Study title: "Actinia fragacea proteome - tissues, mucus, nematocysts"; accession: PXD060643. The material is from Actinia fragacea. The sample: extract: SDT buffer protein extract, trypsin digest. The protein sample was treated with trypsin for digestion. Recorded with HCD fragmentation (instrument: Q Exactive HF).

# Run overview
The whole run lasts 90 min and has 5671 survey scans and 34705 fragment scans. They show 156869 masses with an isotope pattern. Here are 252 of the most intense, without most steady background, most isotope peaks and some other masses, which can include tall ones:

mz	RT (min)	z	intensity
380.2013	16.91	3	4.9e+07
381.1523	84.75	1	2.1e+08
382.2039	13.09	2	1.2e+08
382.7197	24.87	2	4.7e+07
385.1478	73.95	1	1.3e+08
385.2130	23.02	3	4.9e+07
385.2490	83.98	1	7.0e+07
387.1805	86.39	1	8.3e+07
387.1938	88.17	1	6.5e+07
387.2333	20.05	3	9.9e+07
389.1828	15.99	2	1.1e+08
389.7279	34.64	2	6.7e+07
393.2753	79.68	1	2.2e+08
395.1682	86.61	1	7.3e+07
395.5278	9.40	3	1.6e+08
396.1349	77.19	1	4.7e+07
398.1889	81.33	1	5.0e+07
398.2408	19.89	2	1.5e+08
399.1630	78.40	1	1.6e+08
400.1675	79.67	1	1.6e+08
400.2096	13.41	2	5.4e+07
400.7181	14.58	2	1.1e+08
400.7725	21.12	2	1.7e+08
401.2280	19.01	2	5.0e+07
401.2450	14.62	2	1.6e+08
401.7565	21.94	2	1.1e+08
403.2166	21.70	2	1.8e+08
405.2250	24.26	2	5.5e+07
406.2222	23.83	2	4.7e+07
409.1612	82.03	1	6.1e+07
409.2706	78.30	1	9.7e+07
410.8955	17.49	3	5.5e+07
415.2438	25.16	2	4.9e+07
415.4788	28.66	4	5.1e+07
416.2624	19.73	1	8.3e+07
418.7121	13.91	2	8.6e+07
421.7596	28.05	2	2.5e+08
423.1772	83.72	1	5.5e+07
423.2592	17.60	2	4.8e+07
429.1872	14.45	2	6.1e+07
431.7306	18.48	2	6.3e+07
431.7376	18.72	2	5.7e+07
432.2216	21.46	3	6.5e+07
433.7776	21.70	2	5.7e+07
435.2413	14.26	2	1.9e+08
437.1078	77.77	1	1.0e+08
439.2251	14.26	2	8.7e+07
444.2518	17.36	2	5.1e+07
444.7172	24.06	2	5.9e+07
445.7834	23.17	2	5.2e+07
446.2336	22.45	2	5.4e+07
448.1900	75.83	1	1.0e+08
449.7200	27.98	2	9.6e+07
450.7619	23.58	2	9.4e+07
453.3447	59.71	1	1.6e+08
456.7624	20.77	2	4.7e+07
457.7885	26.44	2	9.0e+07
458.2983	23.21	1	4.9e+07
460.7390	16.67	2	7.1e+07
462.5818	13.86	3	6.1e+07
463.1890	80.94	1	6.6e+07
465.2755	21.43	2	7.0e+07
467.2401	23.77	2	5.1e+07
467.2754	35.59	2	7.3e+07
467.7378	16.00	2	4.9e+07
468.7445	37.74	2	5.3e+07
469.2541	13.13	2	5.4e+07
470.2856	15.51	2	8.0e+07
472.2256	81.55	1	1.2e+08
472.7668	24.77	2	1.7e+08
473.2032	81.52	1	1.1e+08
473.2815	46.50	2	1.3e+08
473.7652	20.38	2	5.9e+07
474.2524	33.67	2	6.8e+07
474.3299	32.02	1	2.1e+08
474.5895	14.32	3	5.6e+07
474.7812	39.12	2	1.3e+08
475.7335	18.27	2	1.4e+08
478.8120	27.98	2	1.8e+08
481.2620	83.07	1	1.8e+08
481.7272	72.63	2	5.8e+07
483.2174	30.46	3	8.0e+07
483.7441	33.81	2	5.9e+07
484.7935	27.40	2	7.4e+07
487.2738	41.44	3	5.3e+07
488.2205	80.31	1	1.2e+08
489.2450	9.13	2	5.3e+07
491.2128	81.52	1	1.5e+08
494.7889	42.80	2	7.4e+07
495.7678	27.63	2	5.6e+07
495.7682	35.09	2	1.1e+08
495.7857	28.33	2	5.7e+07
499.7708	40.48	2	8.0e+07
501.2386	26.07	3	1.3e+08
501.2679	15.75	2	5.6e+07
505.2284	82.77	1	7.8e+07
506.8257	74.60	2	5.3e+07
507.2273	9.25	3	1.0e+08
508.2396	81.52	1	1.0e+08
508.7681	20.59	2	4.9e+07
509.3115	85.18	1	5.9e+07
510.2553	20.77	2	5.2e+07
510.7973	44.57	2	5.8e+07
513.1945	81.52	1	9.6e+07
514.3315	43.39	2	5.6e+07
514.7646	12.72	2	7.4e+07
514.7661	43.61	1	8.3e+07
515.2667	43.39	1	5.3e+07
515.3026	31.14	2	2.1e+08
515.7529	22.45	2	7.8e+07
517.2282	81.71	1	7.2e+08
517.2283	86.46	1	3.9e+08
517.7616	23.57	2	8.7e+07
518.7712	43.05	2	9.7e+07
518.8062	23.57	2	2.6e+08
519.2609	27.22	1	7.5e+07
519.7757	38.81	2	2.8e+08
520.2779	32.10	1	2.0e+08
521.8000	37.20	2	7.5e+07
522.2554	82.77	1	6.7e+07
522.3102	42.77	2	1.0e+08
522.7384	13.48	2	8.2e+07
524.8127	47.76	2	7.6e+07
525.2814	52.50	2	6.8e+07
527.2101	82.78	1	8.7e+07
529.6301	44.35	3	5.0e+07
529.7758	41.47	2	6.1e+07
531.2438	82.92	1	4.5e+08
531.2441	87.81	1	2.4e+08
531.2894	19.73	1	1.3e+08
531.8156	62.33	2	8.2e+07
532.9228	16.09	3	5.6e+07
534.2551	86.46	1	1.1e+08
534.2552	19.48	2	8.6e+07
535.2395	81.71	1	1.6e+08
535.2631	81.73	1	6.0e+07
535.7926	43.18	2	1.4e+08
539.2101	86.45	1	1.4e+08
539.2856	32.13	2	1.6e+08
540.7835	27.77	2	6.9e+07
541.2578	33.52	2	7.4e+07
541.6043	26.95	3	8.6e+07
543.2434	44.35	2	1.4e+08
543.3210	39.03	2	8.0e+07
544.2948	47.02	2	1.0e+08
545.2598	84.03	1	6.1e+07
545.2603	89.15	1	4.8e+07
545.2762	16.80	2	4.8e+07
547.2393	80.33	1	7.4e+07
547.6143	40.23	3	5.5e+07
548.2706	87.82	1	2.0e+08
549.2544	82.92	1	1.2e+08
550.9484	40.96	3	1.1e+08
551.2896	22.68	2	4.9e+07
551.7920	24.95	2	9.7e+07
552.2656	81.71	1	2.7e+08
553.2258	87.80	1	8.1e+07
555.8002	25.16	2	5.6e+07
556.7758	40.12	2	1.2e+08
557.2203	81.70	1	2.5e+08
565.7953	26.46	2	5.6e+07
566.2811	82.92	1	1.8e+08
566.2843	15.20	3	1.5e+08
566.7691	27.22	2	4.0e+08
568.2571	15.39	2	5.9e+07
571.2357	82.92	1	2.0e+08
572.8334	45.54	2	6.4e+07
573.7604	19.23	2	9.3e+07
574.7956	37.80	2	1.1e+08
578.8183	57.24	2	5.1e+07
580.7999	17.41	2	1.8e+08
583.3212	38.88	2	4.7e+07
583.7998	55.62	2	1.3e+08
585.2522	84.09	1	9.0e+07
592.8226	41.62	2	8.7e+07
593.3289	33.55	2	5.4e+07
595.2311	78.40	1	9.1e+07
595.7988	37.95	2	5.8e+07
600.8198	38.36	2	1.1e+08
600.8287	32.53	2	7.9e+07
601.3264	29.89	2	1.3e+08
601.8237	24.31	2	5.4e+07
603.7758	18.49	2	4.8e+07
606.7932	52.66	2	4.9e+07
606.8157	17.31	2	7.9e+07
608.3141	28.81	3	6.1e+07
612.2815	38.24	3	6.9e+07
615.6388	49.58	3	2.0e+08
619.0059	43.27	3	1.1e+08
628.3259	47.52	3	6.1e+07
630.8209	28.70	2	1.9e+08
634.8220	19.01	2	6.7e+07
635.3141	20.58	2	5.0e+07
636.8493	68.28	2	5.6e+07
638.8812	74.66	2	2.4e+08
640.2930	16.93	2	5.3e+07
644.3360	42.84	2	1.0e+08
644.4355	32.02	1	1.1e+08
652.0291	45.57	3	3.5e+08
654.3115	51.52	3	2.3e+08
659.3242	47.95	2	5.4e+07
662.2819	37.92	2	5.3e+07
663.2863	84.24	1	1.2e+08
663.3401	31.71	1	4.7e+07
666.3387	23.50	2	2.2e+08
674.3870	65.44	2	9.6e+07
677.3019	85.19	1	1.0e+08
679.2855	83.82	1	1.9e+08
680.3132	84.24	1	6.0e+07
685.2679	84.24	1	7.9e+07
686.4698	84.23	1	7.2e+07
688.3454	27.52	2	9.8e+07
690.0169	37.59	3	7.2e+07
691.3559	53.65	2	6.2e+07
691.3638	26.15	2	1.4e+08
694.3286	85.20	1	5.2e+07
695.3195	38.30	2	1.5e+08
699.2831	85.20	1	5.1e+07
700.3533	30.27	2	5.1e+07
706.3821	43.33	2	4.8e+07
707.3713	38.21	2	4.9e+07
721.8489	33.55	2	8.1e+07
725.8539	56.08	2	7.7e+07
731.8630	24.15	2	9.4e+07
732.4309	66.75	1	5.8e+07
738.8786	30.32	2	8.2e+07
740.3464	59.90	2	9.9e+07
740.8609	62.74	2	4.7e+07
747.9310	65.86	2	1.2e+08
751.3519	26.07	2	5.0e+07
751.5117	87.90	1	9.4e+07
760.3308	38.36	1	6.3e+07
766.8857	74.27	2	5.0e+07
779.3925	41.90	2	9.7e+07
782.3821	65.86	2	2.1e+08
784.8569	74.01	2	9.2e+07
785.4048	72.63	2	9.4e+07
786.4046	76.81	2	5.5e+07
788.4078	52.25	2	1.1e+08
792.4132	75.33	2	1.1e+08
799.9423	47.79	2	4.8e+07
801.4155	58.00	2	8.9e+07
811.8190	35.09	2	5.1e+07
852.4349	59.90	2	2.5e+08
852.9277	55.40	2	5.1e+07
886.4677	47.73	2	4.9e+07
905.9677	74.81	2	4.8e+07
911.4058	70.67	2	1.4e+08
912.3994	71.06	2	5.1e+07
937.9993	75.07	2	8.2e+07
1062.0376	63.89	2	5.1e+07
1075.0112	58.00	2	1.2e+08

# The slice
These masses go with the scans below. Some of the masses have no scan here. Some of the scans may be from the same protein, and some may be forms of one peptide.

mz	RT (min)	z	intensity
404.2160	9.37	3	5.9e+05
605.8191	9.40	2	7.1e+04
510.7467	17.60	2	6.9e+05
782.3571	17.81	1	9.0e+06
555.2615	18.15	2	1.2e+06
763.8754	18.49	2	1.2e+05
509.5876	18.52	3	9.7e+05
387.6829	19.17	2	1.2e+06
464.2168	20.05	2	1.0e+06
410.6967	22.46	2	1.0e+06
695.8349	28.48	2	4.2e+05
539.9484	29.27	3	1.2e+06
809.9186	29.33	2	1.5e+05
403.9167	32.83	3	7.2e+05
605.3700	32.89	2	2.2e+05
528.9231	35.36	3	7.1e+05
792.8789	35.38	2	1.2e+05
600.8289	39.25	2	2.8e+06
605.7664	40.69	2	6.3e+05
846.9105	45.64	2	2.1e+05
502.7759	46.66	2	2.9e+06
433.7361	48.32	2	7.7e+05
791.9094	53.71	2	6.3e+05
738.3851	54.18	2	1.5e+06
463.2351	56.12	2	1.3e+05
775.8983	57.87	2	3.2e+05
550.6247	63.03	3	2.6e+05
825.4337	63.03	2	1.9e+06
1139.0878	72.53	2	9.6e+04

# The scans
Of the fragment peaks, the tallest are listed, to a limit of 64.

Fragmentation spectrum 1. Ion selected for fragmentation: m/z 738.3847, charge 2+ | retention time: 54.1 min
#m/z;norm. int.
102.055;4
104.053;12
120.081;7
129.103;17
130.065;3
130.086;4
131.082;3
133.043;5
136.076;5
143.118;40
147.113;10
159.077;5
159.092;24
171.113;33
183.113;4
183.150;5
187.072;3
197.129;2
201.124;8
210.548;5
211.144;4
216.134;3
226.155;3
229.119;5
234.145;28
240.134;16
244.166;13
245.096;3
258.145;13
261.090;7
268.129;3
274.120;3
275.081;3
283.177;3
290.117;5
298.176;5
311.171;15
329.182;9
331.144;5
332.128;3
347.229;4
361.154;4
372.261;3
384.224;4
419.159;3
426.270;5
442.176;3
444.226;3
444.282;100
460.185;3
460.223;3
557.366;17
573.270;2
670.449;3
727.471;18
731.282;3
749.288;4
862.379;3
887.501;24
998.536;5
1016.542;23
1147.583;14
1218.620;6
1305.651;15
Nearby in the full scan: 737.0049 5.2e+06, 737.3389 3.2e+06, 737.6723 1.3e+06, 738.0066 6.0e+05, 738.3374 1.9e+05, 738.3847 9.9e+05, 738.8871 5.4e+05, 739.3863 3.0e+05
Proposed sequence: AVSAMEC(+57.02)GLLPISK, probability 0.99
Assigned peaks:
Imm-E 102.055
Imm-M 104.053
y1-H2O 129.103
y1-NH3 130.086
int SA-CO 131.082
Imm-C(cam) 133.043
a2 143.118
y1 147.113
int SA 159.077
b2 171.113
int IS-H2O 183.113
int LP-CO 183.150
int IS 201.124
int LP 211.144
y2-H2O 216.134
y2 234.145
b3-H2O 240.134
b3 258.145
int ME 261.090
int SAM 290.117
int PIS 298.176
b4-H2O 311.171
b4 329.182
int C(+57.02)GL 331.144
int AME 332.128
y3 347.229
int SAME 419.159
y4-H2O 426.270
int C(+57.02)GLL 444.226
y4 444.282
int EC(+57.02)GL 460.185
b5 460.223
y5 557.366
y6 670.449
y7 727.471
b7-H2O 731.282
b7 749.288
y8 887.501
y9-H2O 998.536
y9 1016.542
y10 1147.583
y11 1218.620
y12 1305.651

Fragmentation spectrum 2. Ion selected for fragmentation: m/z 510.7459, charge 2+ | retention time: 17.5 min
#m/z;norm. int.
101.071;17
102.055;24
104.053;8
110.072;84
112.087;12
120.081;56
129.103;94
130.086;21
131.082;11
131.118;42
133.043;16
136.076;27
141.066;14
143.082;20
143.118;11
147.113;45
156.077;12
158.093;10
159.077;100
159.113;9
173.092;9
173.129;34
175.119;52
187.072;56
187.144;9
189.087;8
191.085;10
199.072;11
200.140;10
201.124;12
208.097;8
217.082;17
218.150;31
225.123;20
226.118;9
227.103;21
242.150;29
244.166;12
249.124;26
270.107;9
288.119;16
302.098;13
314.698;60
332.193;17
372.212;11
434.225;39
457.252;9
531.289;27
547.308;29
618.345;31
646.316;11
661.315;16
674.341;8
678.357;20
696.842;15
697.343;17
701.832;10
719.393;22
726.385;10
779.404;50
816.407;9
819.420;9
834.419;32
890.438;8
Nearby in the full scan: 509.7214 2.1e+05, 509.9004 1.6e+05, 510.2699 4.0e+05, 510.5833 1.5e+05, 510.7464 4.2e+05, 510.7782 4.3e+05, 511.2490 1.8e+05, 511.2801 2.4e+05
Proposed sequence: not identified

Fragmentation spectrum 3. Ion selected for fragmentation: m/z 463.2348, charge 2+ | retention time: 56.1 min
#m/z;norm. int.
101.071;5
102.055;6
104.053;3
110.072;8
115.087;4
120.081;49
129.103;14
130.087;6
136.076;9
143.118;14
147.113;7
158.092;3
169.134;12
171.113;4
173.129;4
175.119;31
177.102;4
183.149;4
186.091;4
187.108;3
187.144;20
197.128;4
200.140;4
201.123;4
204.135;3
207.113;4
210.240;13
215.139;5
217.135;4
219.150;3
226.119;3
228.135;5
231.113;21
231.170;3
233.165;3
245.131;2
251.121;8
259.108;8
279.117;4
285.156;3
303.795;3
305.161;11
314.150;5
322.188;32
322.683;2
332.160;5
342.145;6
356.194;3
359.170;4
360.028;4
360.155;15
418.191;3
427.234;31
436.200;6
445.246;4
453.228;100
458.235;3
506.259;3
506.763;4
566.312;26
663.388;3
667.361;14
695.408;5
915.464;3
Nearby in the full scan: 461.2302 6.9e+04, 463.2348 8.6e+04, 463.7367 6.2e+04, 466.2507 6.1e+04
Proposed sequence: NSGTIMFR, probability 0.95
Assigned peaks:
Imm-M 104.053
Imm-F 120.081
y1-NH3 158.092
y1 175.119
int TI-CO 187.144
int TI-H2O 197.128
int TI 215.139
int IM 245.131
int MF-CO 251.121
int MF 279.117
y2-NH3 305.161
y2 322.188
a4 332.160
b4-H2O 342.145
b4 360.155
y3-NH3 436.200
y3 453.228
y4 566.312
y5 667.361

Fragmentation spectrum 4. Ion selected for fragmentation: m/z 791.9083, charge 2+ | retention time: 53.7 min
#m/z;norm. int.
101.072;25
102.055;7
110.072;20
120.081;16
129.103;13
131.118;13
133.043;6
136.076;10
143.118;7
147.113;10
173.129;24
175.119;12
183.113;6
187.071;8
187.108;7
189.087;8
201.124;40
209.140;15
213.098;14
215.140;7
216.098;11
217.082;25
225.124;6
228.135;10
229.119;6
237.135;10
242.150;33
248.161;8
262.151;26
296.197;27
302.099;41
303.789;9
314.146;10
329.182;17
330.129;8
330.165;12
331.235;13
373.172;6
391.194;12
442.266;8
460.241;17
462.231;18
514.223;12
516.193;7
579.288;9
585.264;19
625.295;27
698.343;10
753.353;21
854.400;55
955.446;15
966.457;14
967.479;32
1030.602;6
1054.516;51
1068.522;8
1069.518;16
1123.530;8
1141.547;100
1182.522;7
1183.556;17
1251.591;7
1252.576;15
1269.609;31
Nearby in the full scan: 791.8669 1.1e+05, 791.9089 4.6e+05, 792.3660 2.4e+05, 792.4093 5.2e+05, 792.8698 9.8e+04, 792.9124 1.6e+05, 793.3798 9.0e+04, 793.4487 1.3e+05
Proposed sequence: LSLQSSLTQYAESR, probability 0.99
Assigned peaks:
Imm-Q 101.072
Imm-E 102.055
Imm-Y 136.076
a2 173.129
y1 175.119
b2-H2O 183.113
int ES-CO 189.087
b2 201.124
int LT 215.140
int QS 216.098
int ES 217.082
int LQ 242.150
y2 262.151
b3-H2O 296.197
int SLQ 329.182
y3 391.194
b4 442.266
y4 462.231
y5 625.295
y6 753.353
y7 854.400
y8 967.479
y9 1054.516
y10-H2O 1123.530
y10 1141.547
y11-H2O 1251.591
y11-NH3 1252.576
y11 1269.609

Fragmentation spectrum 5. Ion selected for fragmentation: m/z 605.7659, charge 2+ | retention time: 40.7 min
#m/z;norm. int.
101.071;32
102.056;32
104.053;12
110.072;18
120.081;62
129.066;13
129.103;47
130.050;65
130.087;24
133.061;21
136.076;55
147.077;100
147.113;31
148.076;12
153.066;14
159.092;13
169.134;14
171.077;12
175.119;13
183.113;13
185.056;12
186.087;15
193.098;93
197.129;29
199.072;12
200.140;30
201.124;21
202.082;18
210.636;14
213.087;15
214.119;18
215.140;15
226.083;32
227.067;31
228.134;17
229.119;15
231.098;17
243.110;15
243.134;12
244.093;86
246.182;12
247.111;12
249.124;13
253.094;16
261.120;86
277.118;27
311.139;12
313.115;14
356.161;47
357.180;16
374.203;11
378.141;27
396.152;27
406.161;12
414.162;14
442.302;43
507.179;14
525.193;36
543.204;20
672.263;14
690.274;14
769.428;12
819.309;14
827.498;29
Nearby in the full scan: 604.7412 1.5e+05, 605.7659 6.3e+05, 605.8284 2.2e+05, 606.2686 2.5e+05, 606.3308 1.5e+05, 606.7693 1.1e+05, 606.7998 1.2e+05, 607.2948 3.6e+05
Proposed sequence: EGGSTEFEINQ, probability 0.75
Assigned peaks:
Imm-Q 101.071
a1 102.056
Imm-F 120.081
y1-H2O 129.066
y1-NH3 130.050
y1 147.077
int GGS 202.082
b3-H2O 226.083
y2-H2O 243.110
b3 244.093
y2 261.120
b4-H2O 313.115
y3-NH3 357.180
y3 374.203
int EFE 406.161
b5-H2O 414.162
b6-H2O 543.204
b7-H2O 690.274
b8-H2O 819.309

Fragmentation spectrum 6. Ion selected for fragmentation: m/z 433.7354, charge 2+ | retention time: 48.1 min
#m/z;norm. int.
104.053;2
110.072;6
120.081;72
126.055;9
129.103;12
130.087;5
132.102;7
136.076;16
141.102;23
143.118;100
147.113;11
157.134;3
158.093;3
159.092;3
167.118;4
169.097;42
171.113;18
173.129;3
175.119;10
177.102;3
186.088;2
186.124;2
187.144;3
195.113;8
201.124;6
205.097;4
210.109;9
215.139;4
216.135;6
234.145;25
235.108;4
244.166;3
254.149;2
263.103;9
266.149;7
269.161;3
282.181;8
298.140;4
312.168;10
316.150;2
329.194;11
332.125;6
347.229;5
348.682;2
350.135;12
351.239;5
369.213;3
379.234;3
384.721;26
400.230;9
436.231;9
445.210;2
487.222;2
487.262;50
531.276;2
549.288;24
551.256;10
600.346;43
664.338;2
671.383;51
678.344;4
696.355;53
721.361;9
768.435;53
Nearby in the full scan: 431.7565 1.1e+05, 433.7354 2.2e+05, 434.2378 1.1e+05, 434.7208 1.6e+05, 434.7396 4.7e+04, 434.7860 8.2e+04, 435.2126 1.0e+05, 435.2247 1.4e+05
Proposed sequence: GLFDSLSK, probability 0.80
Assigned peaks:
Imm-F 120.081
y1-H2O 129.103
y1-NH3 130.087
a2 143.118
y1 147.113
b2 171.113
y2-H2O 216.135
y2 234.145
int DSL-H2O 298.140
int DSL 316.150
int FDS-H2O 332.125
y3 347.229
y6^2 348.682
int FDS 350.135
y5-H2O 531.276
y5 549.288
y6-H2O 678.344
y6 696.355

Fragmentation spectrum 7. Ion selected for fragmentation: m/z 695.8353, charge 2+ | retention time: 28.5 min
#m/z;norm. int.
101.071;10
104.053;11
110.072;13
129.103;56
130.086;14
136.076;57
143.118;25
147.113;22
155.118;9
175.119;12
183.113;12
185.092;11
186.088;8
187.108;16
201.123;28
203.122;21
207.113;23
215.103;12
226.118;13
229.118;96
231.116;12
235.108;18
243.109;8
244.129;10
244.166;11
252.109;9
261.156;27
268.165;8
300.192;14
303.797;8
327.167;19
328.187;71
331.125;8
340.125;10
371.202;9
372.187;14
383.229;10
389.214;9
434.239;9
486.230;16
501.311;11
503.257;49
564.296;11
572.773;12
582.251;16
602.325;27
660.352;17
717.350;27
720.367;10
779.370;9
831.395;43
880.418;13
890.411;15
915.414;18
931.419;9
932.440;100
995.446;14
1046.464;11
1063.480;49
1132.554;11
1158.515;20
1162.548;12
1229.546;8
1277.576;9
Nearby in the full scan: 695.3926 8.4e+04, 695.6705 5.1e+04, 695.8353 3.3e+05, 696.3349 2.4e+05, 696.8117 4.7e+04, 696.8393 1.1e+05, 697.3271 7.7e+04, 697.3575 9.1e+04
Proposed sequence: LDVMTNDVNQNK, probability 0.99
Assigned peaks:
Imm-Q 101.071
Imm-M 104.053
y1-H2O 129.103
y1-NH3 130.086
y1 147.113
int DV-CO 187.108
a2 201.123
int VM-CO 203.122
int DV 215.103
b2 229.118
int VM 231.116
int NQ 243.109
y2-NH3 244.129
y2 261.156
a3 300.192
b3 328.187
int TND 331.125
y3-H2O 371.202
y3-NH3 372.187
y3 389.214
y4-NH3 486.230
y4 503.257
y10-H2O^2 572.773
y5 602.325
y6 717.350
y7 831.395
y8-NH3 915.414
y8 932.440
y9-NH3 1046.464
y9 1063.480
y10 1162.548
y11 1277.576

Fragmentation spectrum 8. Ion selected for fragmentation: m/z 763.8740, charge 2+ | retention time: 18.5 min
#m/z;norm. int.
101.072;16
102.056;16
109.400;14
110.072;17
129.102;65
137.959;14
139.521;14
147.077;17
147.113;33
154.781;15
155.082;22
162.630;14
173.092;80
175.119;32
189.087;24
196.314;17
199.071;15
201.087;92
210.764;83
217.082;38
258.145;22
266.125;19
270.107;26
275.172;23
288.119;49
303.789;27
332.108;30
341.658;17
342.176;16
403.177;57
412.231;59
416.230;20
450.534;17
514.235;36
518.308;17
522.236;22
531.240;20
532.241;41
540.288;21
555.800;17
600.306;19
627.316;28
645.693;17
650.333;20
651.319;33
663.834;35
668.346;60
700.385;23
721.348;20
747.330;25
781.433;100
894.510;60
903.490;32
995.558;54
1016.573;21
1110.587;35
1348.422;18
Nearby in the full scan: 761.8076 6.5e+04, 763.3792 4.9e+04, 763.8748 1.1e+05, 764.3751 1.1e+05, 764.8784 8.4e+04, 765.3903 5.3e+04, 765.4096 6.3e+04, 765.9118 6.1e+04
Proposed sequence: AESEDTLLQQHQK, probability 0.90
Assigned peaks:
Imm-Q 101.072
Imm-E 102.056
Imm-H 110.072
y1-H2O 129.102
y1 147.113
a2 173.092
int ES-CO 189.087
int ES-H2O 199.071
b2 201.087
int ES 217.082
y2-NH3 258.145
int QH 266.125
b3-H2O 270.107
y2 275.172
b3 288.119
int SED 332.108
y3 412.231
y4 540.288
y9^2 555.800
y5-NH3 651.319
y11^2 663.834
y5 668.346
y6 781.433
y7 894.510
y8 995.558
y9 1110.587

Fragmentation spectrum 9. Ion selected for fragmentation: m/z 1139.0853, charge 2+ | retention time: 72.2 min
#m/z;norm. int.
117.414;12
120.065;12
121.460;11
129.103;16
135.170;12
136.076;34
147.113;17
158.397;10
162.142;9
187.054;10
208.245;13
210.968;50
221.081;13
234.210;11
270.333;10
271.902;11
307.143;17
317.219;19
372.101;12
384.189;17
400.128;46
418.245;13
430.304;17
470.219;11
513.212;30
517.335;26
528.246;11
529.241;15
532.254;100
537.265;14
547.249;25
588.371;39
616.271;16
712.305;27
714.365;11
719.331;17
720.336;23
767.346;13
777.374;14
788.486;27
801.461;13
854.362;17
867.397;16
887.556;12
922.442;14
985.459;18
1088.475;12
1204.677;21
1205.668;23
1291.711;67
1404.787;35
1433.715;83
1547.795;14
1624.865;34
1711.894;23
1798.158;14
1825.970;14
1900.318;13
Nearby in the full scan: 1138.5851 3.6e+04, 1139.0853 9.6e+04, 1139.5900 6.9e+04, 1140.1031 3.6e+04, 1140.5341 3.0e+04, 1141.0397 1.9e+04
Proposed sequence: YGSGSLSGYLSTDTVTVASLAVK picked at isotope +1, probability 0.99
Assigned peaks:
y1-H2O 129.103
Imm-Y 136.076
y1 147.113
y3 317.219
y4 430.304
y5 517.335
b6-H2O 547.249
y6 588.371
y8 788.486
b9-H2O 854.362
y9 887.556
b10 985.459
y12 1204.677
y13 1291.711
y14 1404.787
y16 1624.865
y17 1711.894

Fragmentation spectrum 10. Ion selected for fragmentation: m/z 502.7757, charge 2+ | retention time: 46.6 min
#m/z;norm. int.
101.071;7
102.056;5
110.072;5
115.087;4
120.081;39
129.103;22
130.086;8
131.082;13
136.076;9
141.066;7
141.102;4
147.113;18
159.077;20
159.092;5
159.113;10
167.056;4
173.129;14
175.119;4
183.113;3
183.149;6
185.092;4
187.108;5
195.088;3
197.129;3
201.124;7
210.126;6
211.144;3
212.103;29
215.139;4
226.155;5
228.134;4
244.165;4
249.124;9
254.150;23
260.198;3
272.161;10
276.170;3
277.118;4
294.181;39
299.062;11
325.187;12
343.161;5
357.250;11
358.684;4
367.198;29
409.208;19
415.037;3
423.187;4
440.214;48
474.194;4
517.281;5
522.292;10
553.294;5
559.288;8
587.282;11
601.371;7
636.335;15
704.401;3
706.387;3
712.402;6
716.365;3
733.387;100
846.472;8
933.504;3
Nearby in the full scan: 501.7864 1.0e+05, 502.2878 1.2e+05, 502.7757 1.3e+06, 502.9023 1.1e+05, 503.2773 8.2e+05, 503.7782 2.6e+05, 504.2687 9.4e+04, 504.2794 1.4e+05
Proposed sequence: ASLPNIDFK, probability 0.99
Assigned peaks:
Imm-F 120.081
y1-H2O 129.103
y1-NH3 130.086
a2 131.082
b2-H2O 141.066
y1 147.113
b2 159.077
int SL-CO 173.129
int SL-H2O 183.113
int LP-CO 183.149
int SL 201.124
int LP 211.144
int PN 212.103
int NI 228.134
a3 244.165
b3-H2O 254.150
b3 272.161
y2-H2O 276.170
y2 294.181
int LPN 325.187
int NID 343.161
y6-NH3^2 358.684
y6^2 367.198
y3 409.208
int PNID 440.214
y4 522.292
int PNIDF 587.282
y5 636.335
y6-NH3 716.365
y6 733.387
y7 846.472
y8 933.504

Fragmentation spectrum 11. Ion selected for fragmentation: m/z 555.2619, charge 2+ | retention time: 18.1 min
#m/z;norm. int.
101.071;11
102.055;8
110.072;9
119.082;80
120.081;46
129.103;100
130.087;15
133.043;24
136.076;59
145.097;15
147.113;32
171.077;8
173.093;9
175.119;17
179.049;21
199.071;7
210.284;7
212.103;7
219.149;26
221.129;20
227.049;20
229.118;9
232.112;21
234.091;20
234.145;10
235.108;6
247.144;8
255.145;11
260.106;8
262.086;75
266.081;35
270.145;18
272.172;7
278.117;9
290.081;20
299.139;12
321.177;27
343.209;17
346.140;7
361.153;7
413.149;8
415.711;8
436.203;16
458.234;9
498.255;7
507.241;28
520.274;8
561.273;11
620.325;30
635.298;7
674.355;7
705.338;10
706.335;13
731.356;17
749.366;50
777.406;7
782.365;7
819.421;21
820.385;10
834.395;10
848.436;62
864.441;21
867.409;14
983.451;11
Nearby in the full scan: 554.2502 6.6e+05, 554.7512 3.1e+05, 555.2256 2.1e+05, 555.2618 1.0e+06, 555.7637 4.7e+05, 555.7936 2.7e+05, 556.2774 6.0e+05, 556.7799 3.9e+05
Proposed sequence: TC(+57.02)VELADSSK, probability 0.99
Assigned peaks:
Imm-E 102.055
y1-H2O 129.103
y1-NH3 130.087
Imm-C(cam) 133.043
y1 147.113
a2 234.091
y2 234.145
b2 262.086
y3 321.177
b3 361.153
y4 436.203
y5 507.241
y6 620.325
y7-H2O 731.356
y7 749.366
y8 848.436

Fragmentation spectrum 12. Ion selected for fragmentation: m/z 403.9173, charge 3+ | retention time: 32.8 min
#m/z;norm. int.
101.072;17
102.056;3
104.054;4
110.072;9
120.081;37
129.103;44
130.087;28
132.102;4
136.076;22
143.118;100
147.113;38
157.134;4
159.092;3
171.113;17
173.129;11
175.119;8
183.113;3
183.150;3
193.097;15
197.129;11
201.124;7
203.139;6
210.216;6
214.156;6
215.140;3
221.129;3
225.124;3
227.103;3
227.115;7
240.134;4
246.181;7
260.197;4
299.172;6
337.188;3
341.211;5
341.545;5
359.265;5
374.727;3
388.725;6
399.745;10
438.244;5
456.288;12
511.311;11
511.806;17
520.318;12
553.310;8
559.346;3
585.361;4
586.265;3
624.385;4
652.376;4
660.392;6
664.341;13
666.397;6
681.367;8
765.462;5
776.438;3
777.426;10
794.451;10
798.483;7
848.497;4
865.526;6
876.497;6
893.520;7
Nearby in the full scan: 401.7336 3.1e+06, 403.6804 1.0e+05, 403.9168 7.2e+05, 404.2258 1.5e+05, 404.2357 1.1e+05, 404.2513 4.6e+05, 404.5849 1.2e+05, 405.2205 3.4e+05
Proposed sequence: GIQLGRPELVK, probability 0.99
Assigned peaks:
Imm-Q 101.072
Imm-E 102.056
y1-H2O 129.103
y1-NH3 130.087
a2 143.118
y1 147.113
b2 171.113
int PE 227.103
y2 246.181
b3 299.172
y3 359.265
y7^2 399.745
y8^2 456.288
y9-H2O^2 511.311
y9-NH3^2 511.806
y9^2 520.318
y5 585.361
y7 798.483

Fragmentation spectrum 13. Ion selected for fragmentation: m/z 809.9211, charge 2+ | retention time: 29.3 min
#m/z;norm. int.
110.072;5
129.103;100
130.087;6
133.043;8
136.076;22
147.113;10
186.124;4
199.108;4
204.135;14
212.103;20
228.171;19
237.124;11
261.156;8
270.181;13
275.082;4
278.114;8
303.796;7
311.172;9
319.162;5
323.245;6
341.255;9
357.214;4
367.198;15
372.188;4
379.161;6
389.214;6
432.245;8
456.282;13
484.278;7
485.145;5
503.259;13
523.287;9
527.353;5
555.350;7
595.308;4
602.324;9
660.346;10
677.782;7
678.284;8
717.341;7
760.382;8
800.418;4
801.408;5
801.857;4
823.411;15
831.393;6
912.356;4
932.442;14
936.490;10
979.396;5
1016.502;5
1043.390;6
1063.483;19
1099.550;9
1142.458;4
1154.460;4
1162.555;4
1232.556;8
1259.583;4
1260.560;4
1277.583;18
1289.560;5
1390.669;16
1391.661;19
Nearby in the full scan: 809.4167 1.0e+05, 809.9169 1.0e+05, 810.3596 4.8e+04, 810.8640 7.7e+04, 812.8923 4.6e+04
Proposed sequence: VKLDVMTNDVNQNK picked at isotope +1, probability 0.99
Assigned peaks:
y1-H2O 129.103
y1-NH3 130.087
y1 147.113
b2 228.171
y2 261.156
b3-H2O 323.245
b3 341.255
int KLD 357.214
y3-NH3 372.188
y3 389.214
b4 456.282
y4 503.259
a5 527.353
b5 555.350
y5 602.324
prec-H2O^2 800.418
y7 831.393
y8 932.442
b9 1016.502
y9 1063.483
y10 1162.555
y11-H2O 1259.583
y11-NH3 1260.560
y11 1277.583
y12 1390.669
y12 M+1 1391.661

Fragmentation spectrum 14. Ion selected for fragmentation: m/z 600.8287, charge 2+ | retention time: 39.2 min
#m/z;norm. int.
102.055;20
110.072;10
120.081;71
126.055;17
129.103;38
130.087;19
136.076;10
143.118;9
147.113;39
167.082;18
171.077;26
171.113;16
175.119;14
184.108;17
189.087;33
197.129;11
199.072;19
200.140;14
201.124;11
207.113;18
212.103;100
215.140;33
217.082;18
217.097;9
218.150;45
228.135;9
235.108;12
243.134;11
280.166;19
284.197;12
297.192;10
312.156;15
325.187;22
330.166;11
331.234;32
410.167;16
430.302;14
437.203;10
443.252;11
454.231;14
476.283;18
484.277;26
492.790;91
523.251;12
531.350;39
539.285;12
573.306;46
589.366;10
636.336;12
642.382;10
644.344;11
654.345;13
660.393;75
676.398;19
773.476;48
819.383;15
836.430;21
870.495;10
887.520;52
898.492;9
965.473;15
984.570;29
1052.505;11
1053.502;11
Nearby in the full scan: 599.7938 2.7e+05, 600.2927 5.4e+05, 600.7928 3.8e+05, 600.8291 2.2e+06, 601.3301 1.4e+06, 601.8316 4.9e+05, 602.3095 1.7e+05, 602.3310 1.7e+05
Proposed sequence: ESPNIETVIAK, probability 0.99
Assigned peaks:
a1 102.055
y1-H2O 129.103
y1-NH3 130.087
y1 147.113
int PN-CO 184.108
a2 189.087
b2-H2O 199.072
y2-H2O 200.140
y2-NH3 201.124
int PN 212.103
int IE-CO 215.140
b2 217.082
y2 218.150
int NI 228.135
int IE 243.134
int VIA 284.197
int ETV-H2O 312.156
int PNI 325.187
int ETV 330.166
y3 331.234
b4-H2O 410.167
y4 430.302
int IETV 443.252
int PNIE 454.231
y9-NH3^2 484.277
y9^2 492.790
b5-H2O 523.251
y5 531.350
y6-H2O 642.382
int PNIETV 654.345
y6 660.393
y7 773.476
y8-NH3 870.495
y8 887.520
y9 984.570

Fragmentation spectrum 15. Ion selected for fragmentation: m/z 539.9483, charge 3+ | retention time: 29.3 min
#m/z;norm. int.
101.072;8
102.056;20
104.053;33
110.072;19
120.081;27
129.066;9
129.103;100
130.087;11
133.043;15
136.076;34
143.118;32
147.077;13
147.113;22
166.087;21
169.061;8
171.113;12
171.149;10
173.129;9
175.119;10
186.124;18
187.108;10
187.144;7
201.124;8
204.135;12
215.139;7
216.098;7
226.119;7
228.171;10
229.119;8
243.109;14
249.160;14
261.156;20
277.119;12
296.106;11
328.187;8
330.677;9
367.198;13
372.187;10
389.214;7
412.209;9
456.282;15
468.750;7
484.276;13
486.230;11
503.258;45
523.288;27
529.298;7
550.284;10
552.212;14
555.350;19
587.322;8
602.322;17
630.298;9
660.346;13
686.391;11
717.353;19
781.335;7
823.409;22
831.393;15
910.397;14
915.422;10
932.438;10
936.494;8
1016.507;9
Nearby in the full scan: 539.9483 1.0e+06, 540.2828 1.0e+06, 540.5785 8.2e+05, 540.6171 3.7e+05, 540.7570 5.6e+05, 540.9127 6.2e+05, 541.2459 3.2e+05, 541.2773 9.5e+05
Compared with scan 7, this peptide measures about 227.17 Da heavier. Shared peaks include that scan's y1, y2, y3, y4, y5, y6, y7 and y8. Moved by the same mass: that scan's b2 to 456.282 (b4 here), b3 to 555.350 (b5 here).
Proposed sequence: VKLDVMTNDVNQNK, probability 0.99
Assigned peaks:
Imm-Q 101.072
Imm-M 104.053
y1-H2O 129.103
y1-NH3 130.087
y1 147.113
b2 228.171
y2 261.156
int LDV 328.187
y3-NH3 372.187
y3 389.214
b4 456.282
y4-NH3 486.230
y4 503.258
b5 555.350
y5 602.322
b6 686.391
y6 717.353
y7 831.393
y8-NH3 915.422
y8 932.438
b9 1016.507

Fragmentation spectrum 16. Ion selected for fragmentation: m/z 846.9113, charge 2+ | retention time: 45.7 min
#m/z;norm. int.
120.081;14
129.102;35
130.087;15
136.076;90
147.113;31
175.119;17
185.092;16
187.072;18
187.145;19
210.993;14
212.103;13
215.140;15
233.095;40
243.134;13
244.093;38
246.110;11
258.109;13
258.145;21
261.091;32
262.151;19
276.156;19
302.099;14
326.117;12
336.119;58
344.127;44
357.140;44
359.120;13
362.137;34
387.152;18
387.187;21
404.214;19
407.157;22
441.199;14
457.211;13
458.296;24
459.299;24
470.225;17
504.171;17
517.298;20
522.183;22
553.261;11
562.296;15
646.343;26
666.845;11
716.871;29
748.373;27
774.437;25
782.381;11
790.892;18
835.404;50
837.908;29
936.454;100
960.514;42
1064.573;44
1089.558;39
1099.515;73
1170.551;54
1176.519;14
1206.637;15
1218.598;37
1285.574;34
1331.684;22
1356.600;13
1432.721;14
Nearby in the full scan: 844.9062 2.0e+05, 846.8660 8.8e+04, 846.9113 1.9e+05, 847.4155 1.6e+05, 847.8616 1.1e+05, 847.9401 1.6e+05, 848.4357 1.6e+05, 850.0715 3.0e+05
Proposed sequence: EMTLEEWKEIQEK, probability 0.99
Assigned peaks:
y1-H2O 129.102
y1-NH3 130.087
y1 147.113
a2 233.095
y2-H2O 258.145
b2 261.091
y2 276.156
b3-H2O 344.127
b3 362.137
y3-NH3 387.187
y3 404.214
b4-H2O 457.211
y4 517.298
y5 646.343
y11^2 716.871
y6 774.437
y12^2 782.381
prec-H2O^2 837.908
y7 960.514
y8 1089.558
b9 1176.519
y9 1218.598
y10 1331.684
y11 1432.721

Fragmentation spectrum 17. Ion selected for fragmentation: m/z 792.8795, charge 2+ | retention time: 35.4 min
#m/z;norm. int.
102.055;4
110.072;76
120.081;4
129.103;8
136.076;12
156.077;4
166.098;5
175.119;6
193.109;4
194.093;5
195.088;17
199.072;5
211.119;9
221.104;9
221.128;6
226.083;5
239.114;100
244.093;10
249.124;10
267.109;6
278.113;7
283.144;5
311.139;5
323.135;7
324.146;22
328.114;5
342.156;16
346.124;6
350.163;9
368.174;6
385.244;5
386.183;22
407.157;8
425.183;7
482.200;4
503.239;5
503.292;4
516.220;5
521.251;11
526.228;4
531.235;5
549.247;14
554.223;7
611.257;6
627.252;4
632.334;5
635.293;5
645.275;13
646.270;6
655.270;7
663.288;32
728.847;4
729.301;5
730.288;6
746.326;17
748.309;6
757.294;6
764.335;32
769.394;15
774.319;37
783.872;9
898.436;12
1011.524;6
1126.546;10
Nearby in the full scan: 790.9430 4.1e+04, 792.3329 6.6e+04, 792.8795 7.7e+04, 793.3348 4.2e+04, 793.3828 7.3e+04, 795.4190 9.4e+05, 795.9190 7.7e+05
Proposed sequence: ESELDLEHETNLR, probability 0.99
Assigned peaks:
a1 102.055
Imm-H 110.072
y1 175.119
b2-H2O 199.072
b3-H2O 328.114
b3 346.124
int HETN 482.200
y4 503.292
y5 632.334
y6 769.394
prec-H2O^2 783.872
y7 898.436
y8 1011.524
y9 1126.546

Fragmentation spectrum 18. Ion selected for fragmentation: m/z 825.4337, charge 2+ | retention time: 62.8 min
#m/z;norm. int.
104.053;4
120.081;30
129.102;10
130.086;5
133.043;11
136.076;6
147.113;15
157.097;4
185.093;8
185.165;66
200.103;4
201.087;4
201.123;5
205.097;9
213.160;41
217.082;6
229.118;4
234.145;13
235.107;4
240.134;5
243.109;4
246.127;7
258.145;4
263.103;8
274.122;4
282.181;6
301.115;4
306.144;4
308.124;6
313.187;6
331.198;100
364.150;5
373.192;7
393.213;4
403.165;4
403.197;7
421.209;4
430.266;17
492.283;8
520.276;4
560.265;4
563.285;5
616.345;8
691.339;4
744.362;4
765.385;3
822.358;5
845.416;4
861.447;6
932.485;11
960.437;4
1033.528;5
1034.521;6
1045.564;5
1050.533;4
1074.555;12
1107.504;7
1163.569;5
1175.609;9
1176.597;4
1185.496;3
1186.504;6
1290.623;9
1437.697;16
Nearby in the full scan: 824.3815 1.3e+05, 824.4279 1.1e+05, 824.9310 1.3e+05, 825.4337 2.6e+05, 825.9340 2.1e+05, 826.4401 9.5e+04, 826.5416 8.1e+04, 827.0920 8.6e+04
Proposed sequence: VIFDTGSSNLWVPSK, probability 0.99
Assigned peaks:
Imm-F 120.081
y1-H2O 129.102
y1-NH3 130.086
y1 147.113
int PS-CO 157.097
int PS 185.093
a2 185.165
b2 213.160
int DT 217.082
y2 234.145
int FD-CO 235.107
int FD 263.103
y3-H2O 313.187
y3 331.198
int FDT 364.150
y4 430.266
y5 616.345
b10 1034.521
y10 1074.555
y11 1175.609
y12 1290.623
y13 1437.697

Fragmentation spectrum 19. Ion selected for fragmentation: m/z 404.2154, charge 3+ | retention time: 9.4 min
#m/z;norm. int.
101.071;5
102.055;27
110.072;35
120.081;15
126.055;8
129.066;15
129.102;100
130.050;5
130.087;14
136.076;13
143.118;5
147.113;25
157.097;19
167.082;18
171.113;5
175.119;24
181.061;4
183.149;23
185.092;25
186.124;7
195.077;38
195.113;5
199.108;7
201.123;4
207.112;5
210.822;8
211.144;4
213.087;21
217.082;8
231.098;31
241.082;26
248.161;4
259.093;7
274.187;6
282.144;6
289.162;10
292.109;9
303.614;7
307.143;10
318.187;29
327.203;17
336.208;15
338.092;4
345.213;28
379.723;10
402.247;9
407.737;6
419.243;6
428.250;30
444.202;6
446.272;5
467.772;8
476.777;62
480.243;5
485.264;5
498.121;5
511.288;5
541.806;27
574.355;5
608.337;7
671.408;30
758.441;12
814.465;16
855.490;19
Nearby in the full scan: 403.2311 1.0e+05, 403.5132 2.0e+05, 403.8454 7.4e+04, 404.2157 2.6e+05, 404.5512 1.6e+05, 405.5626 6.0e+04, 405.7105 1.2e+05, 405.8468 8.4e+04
Proposed sequence: EEPPSPTKPTK, probability 0.99
Assigned peaks:
a1 102.055
y1-H2O 129.102
y1-NH3 130.087
y1 147.113
a2 231.098
b2-H2O 241.082
y2 248.161
b2 259.093
int PPS 282.144
y9^3 318.187
y3-H2O 327.203
y6^2 336.208
y3 345.213
y7^2 379.723
y8-H2O^2 419.243
y8^2 428.250
y9-H2O^2 467.772
y9^2 476.777
int PPSPT 480.243
int PSPTK 511.288
y5 574.355
int PPSPTK 608.337
y6 671.408
y7 758.441
y8 855.490

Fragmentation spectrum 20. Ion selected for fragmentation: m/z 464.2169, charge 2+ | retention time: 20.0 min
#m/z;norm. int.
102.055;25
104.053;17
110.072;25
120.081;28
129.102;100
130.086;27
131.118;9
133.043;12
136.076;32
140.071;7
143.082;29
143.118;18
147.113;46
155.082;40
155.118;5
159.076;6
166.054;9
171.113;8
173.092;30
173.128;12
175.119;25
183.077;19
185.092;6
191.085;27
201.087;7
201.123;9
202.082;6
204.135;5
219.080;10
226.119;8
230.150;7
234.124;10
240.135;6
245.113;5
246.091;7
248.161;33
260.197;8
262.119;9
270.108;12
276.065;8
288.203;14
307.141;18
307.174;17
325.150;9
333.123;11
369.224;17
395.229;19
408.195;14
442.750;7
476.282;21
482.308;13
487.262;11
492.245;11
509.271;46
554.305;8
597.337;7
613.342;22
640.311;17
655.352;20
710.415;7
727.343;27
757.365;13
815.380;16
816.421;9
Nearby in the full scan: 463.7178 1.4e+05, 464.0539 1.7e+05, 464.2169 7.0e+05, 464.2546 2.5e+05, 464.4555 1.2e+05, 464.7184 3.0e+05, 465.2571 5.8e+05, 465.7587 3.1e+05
Proposed sequence: EASMNFTK, probability 0.99
Assigned peaks:
a1 102.055
Imm-M 104.053
Imm-F 120.081
y1-H2O 129.102
y1-NH3 130.086
y1 147.113
a2 173.092
b2-H2O 183.077
b2 201.087
y2-H2O 230.150
y2 248.161
b3-H2O 270.108
int SMN 333.123
y3 395.229
y4-NH3 492.245
y4 509.271
y5 640.311
y6 727.343

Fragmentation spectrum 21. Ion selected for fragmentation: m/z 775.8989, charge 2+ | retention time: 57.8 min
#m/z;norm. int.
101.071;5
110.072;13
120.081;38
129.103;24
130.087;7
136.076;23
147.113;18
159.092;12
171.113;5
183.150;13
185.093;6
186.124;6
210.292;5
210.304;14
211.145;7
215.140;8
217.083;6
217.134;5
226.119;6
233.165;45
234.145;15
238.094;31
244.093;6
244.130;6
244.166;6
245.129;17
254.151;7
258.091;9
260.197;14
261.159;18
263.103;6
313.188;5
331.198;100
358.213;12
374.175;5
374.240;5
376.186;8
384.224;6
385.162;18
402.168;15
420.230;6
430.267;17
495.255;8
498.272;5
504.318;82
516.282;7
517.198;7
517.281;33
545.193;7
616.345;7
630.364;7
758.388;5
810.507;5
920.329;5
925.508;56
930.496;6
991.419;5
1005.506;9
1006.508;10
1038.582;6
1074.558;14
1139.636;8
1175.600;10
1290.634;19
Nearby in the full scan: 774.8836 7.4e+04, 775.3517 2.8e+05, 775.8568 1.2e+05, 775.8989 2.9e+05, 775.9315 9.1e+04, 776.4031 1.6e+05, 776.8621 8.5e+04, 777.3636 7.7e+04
Relative to scan 18, this peptide measures about 99.07 Da lighter. The peaks in common include scan 18's y1, y2, y3, y4, y5, y10, y11 and y12.
Proposed sequence: IFDTGSSNLWVPSK, probability 0.99
Assigned peaks:
Imm-F 120.081
y1-H2O 129.103
y1-NH3 130.087
y1 147.113
Imm-W 159.092
a2 233.165
y2 234.145
b2 261.159
y3-H2O 313.188
y3 331.198
b3 376.186
y4 430.267
y5 616.345
y8 930.496
y10 1074.558
y11 1175.600
y12 1290.634

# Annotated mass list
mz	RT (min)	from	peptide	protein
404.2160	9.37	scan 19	EEPPSPTKPTK	Alpha-adducin-like (A0A6P8HNR1)
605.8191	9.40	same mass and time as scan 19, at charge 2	EEPPSPTKPTK	Alpha-adducin-like (A0A6P8HNR1)
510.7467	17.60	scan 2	no label	-
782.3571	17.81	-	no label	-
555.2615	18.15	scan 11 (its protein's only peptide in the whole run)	TC(+57.02)VELADSSK	Pyridoxal-dependent decarboxylase domain-containing protein 2 (A0A6P8ILH5) (rests on one peptide)
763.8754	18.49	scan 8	AESEDTLLQQHQK	MICOS complex subunit MIC60 (A0A6P8J1K4)
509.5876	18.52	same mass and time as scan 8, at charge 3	AESEDTLLQQHQK	MICOS complex subunit MIC60 (A0A6P8J1K4)
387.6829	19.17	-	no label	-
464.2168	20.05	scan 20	EASMNFTK	Sorting nexin-5-like (A0A6P8IP58)
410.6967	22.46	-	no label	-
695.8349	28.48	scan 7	LDVMTNDVNQNK	V-type proton ATPase subunit G (A0A6P8HZH9)
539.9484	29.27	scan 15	VKLDVMTNDVNQNK	V-type proton ATPase subunit G (A0A6P8HZH9)
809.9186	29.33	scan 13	VKLDVMTNDVNQNK picked at isotope +1	V-type proton ATPase subunit G (A0A6P8HZH9)
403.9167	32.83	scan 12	GIQLGRPELVK	Actin cytoskeleton-regulatory complex protein SLA1-like (A0A6P8J7T8)
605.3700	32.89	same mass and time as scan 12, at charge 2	GIQLGRPELVK	Actin cytoskeleton-regulatory complex protein SLA1-like (A0A6P8J7T8)
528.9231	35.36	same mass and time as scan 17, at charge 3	ESELDLEHETNLR	MICOS complex subunit MIC60 (A0A6P8J1K4)
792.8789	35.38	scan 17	ESELDLEHETNLR	MICOS complex subunit MIC60 (A0A6P8J1K4)
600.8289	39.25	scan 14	ESPNIETVIAK	Alpha-adducin-like (A0A6P8HNR1)
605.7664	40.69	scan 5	EGGSTEFEINQ (uncertain)	Plasminogen activator inhibitor 1 RNA-binding protein-like isoform X1 (A0A6P8IIE3), if the peptide is right
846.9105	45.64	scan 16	EMTLEEWKEIQEK	Plasminogen activator inhibitor 1 RNA-binding protein-like isoform X1 (A0A6P8IIE3)
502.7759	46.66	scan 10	ASLPNIDFK	Lysosomal aspartic protease-like (A0A6P8H8V3)
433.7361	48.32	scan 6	GLFDSLSK (uncertain)	Sorting nexin-5-like (A0A6P8IP58), if the peptide is right
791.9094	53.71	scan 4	LSLQSSLTQYAESR	Sorting nexin-5-like (A0A6P8IP58)
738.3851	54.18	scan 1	AVSAMEC(+57.02)GLLPISK	Alpha-adducin-like (A0A6P8HNR1)
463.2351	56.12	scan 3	NSGTIMFR	MICOS complex subunit MIC60 (A0A6P8J1K4)
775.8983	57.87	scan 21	IFDTGSSNLWVPSK	Lysosomal aspartic protease-like (A0A6P8H8V3)
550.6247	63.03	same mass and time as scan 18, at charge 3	VIFDTGSSNLWVPSK	Lysosomal aspartic protease-like (A0A6P8H8V3)
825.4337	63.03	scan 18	VIFDTGSSNLWVPSK	Lysosomal aspartic protease-like (A0A6P8H8V3)
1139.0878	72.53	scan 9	YGSGSLSGYLSTDTVTVASLAVK picked at isotope +1	Lysosomal aspartic protease-like (A0A6P8H8V3)

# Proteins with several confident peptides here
- Scans 1, 14 and 19: 3 peptides of Alpha-adducin-like (LOC116291292, A0A6P8HNR1, Actinia tenebrosa). These scans cover residues 232-245, 383-393 and 449-459 of its 592 residues.
- Scans 3, 8 and 17: 3 peptides of MICOS complex subunit MIC60 (LOC116307369, A0A6P8J1K4, Actinia tenebrosa). These scans cover residues 20-27, 432-444 and 548-560 of its 823 residues.
- Scans 4 and 20: 2 peptides of Sorting nexin-5-like (LOC116303291, A0A6P8IP58, Actinia tenebrosa). These scans cover residues 186-193 and 332-345 of its 369 residues. Scan 6 may belong here too.
- Scans 7, 13 and 15: 2 peptides of V-type proton ATPase subunit G (LOC116294531, A0A6P8HZH9, Actinia tenebrosa). These scans cover residues 79-92 of its 116 residues.
- Scans 9, 10, 18 and 21: 4 peptides of Lysosomal aspartic protease-like (LOC116286470, A0A6P8H8V3, Actinia tenebrosa). These scans cover residues 86-100, 134-156 and 313-321 of its 390 residues.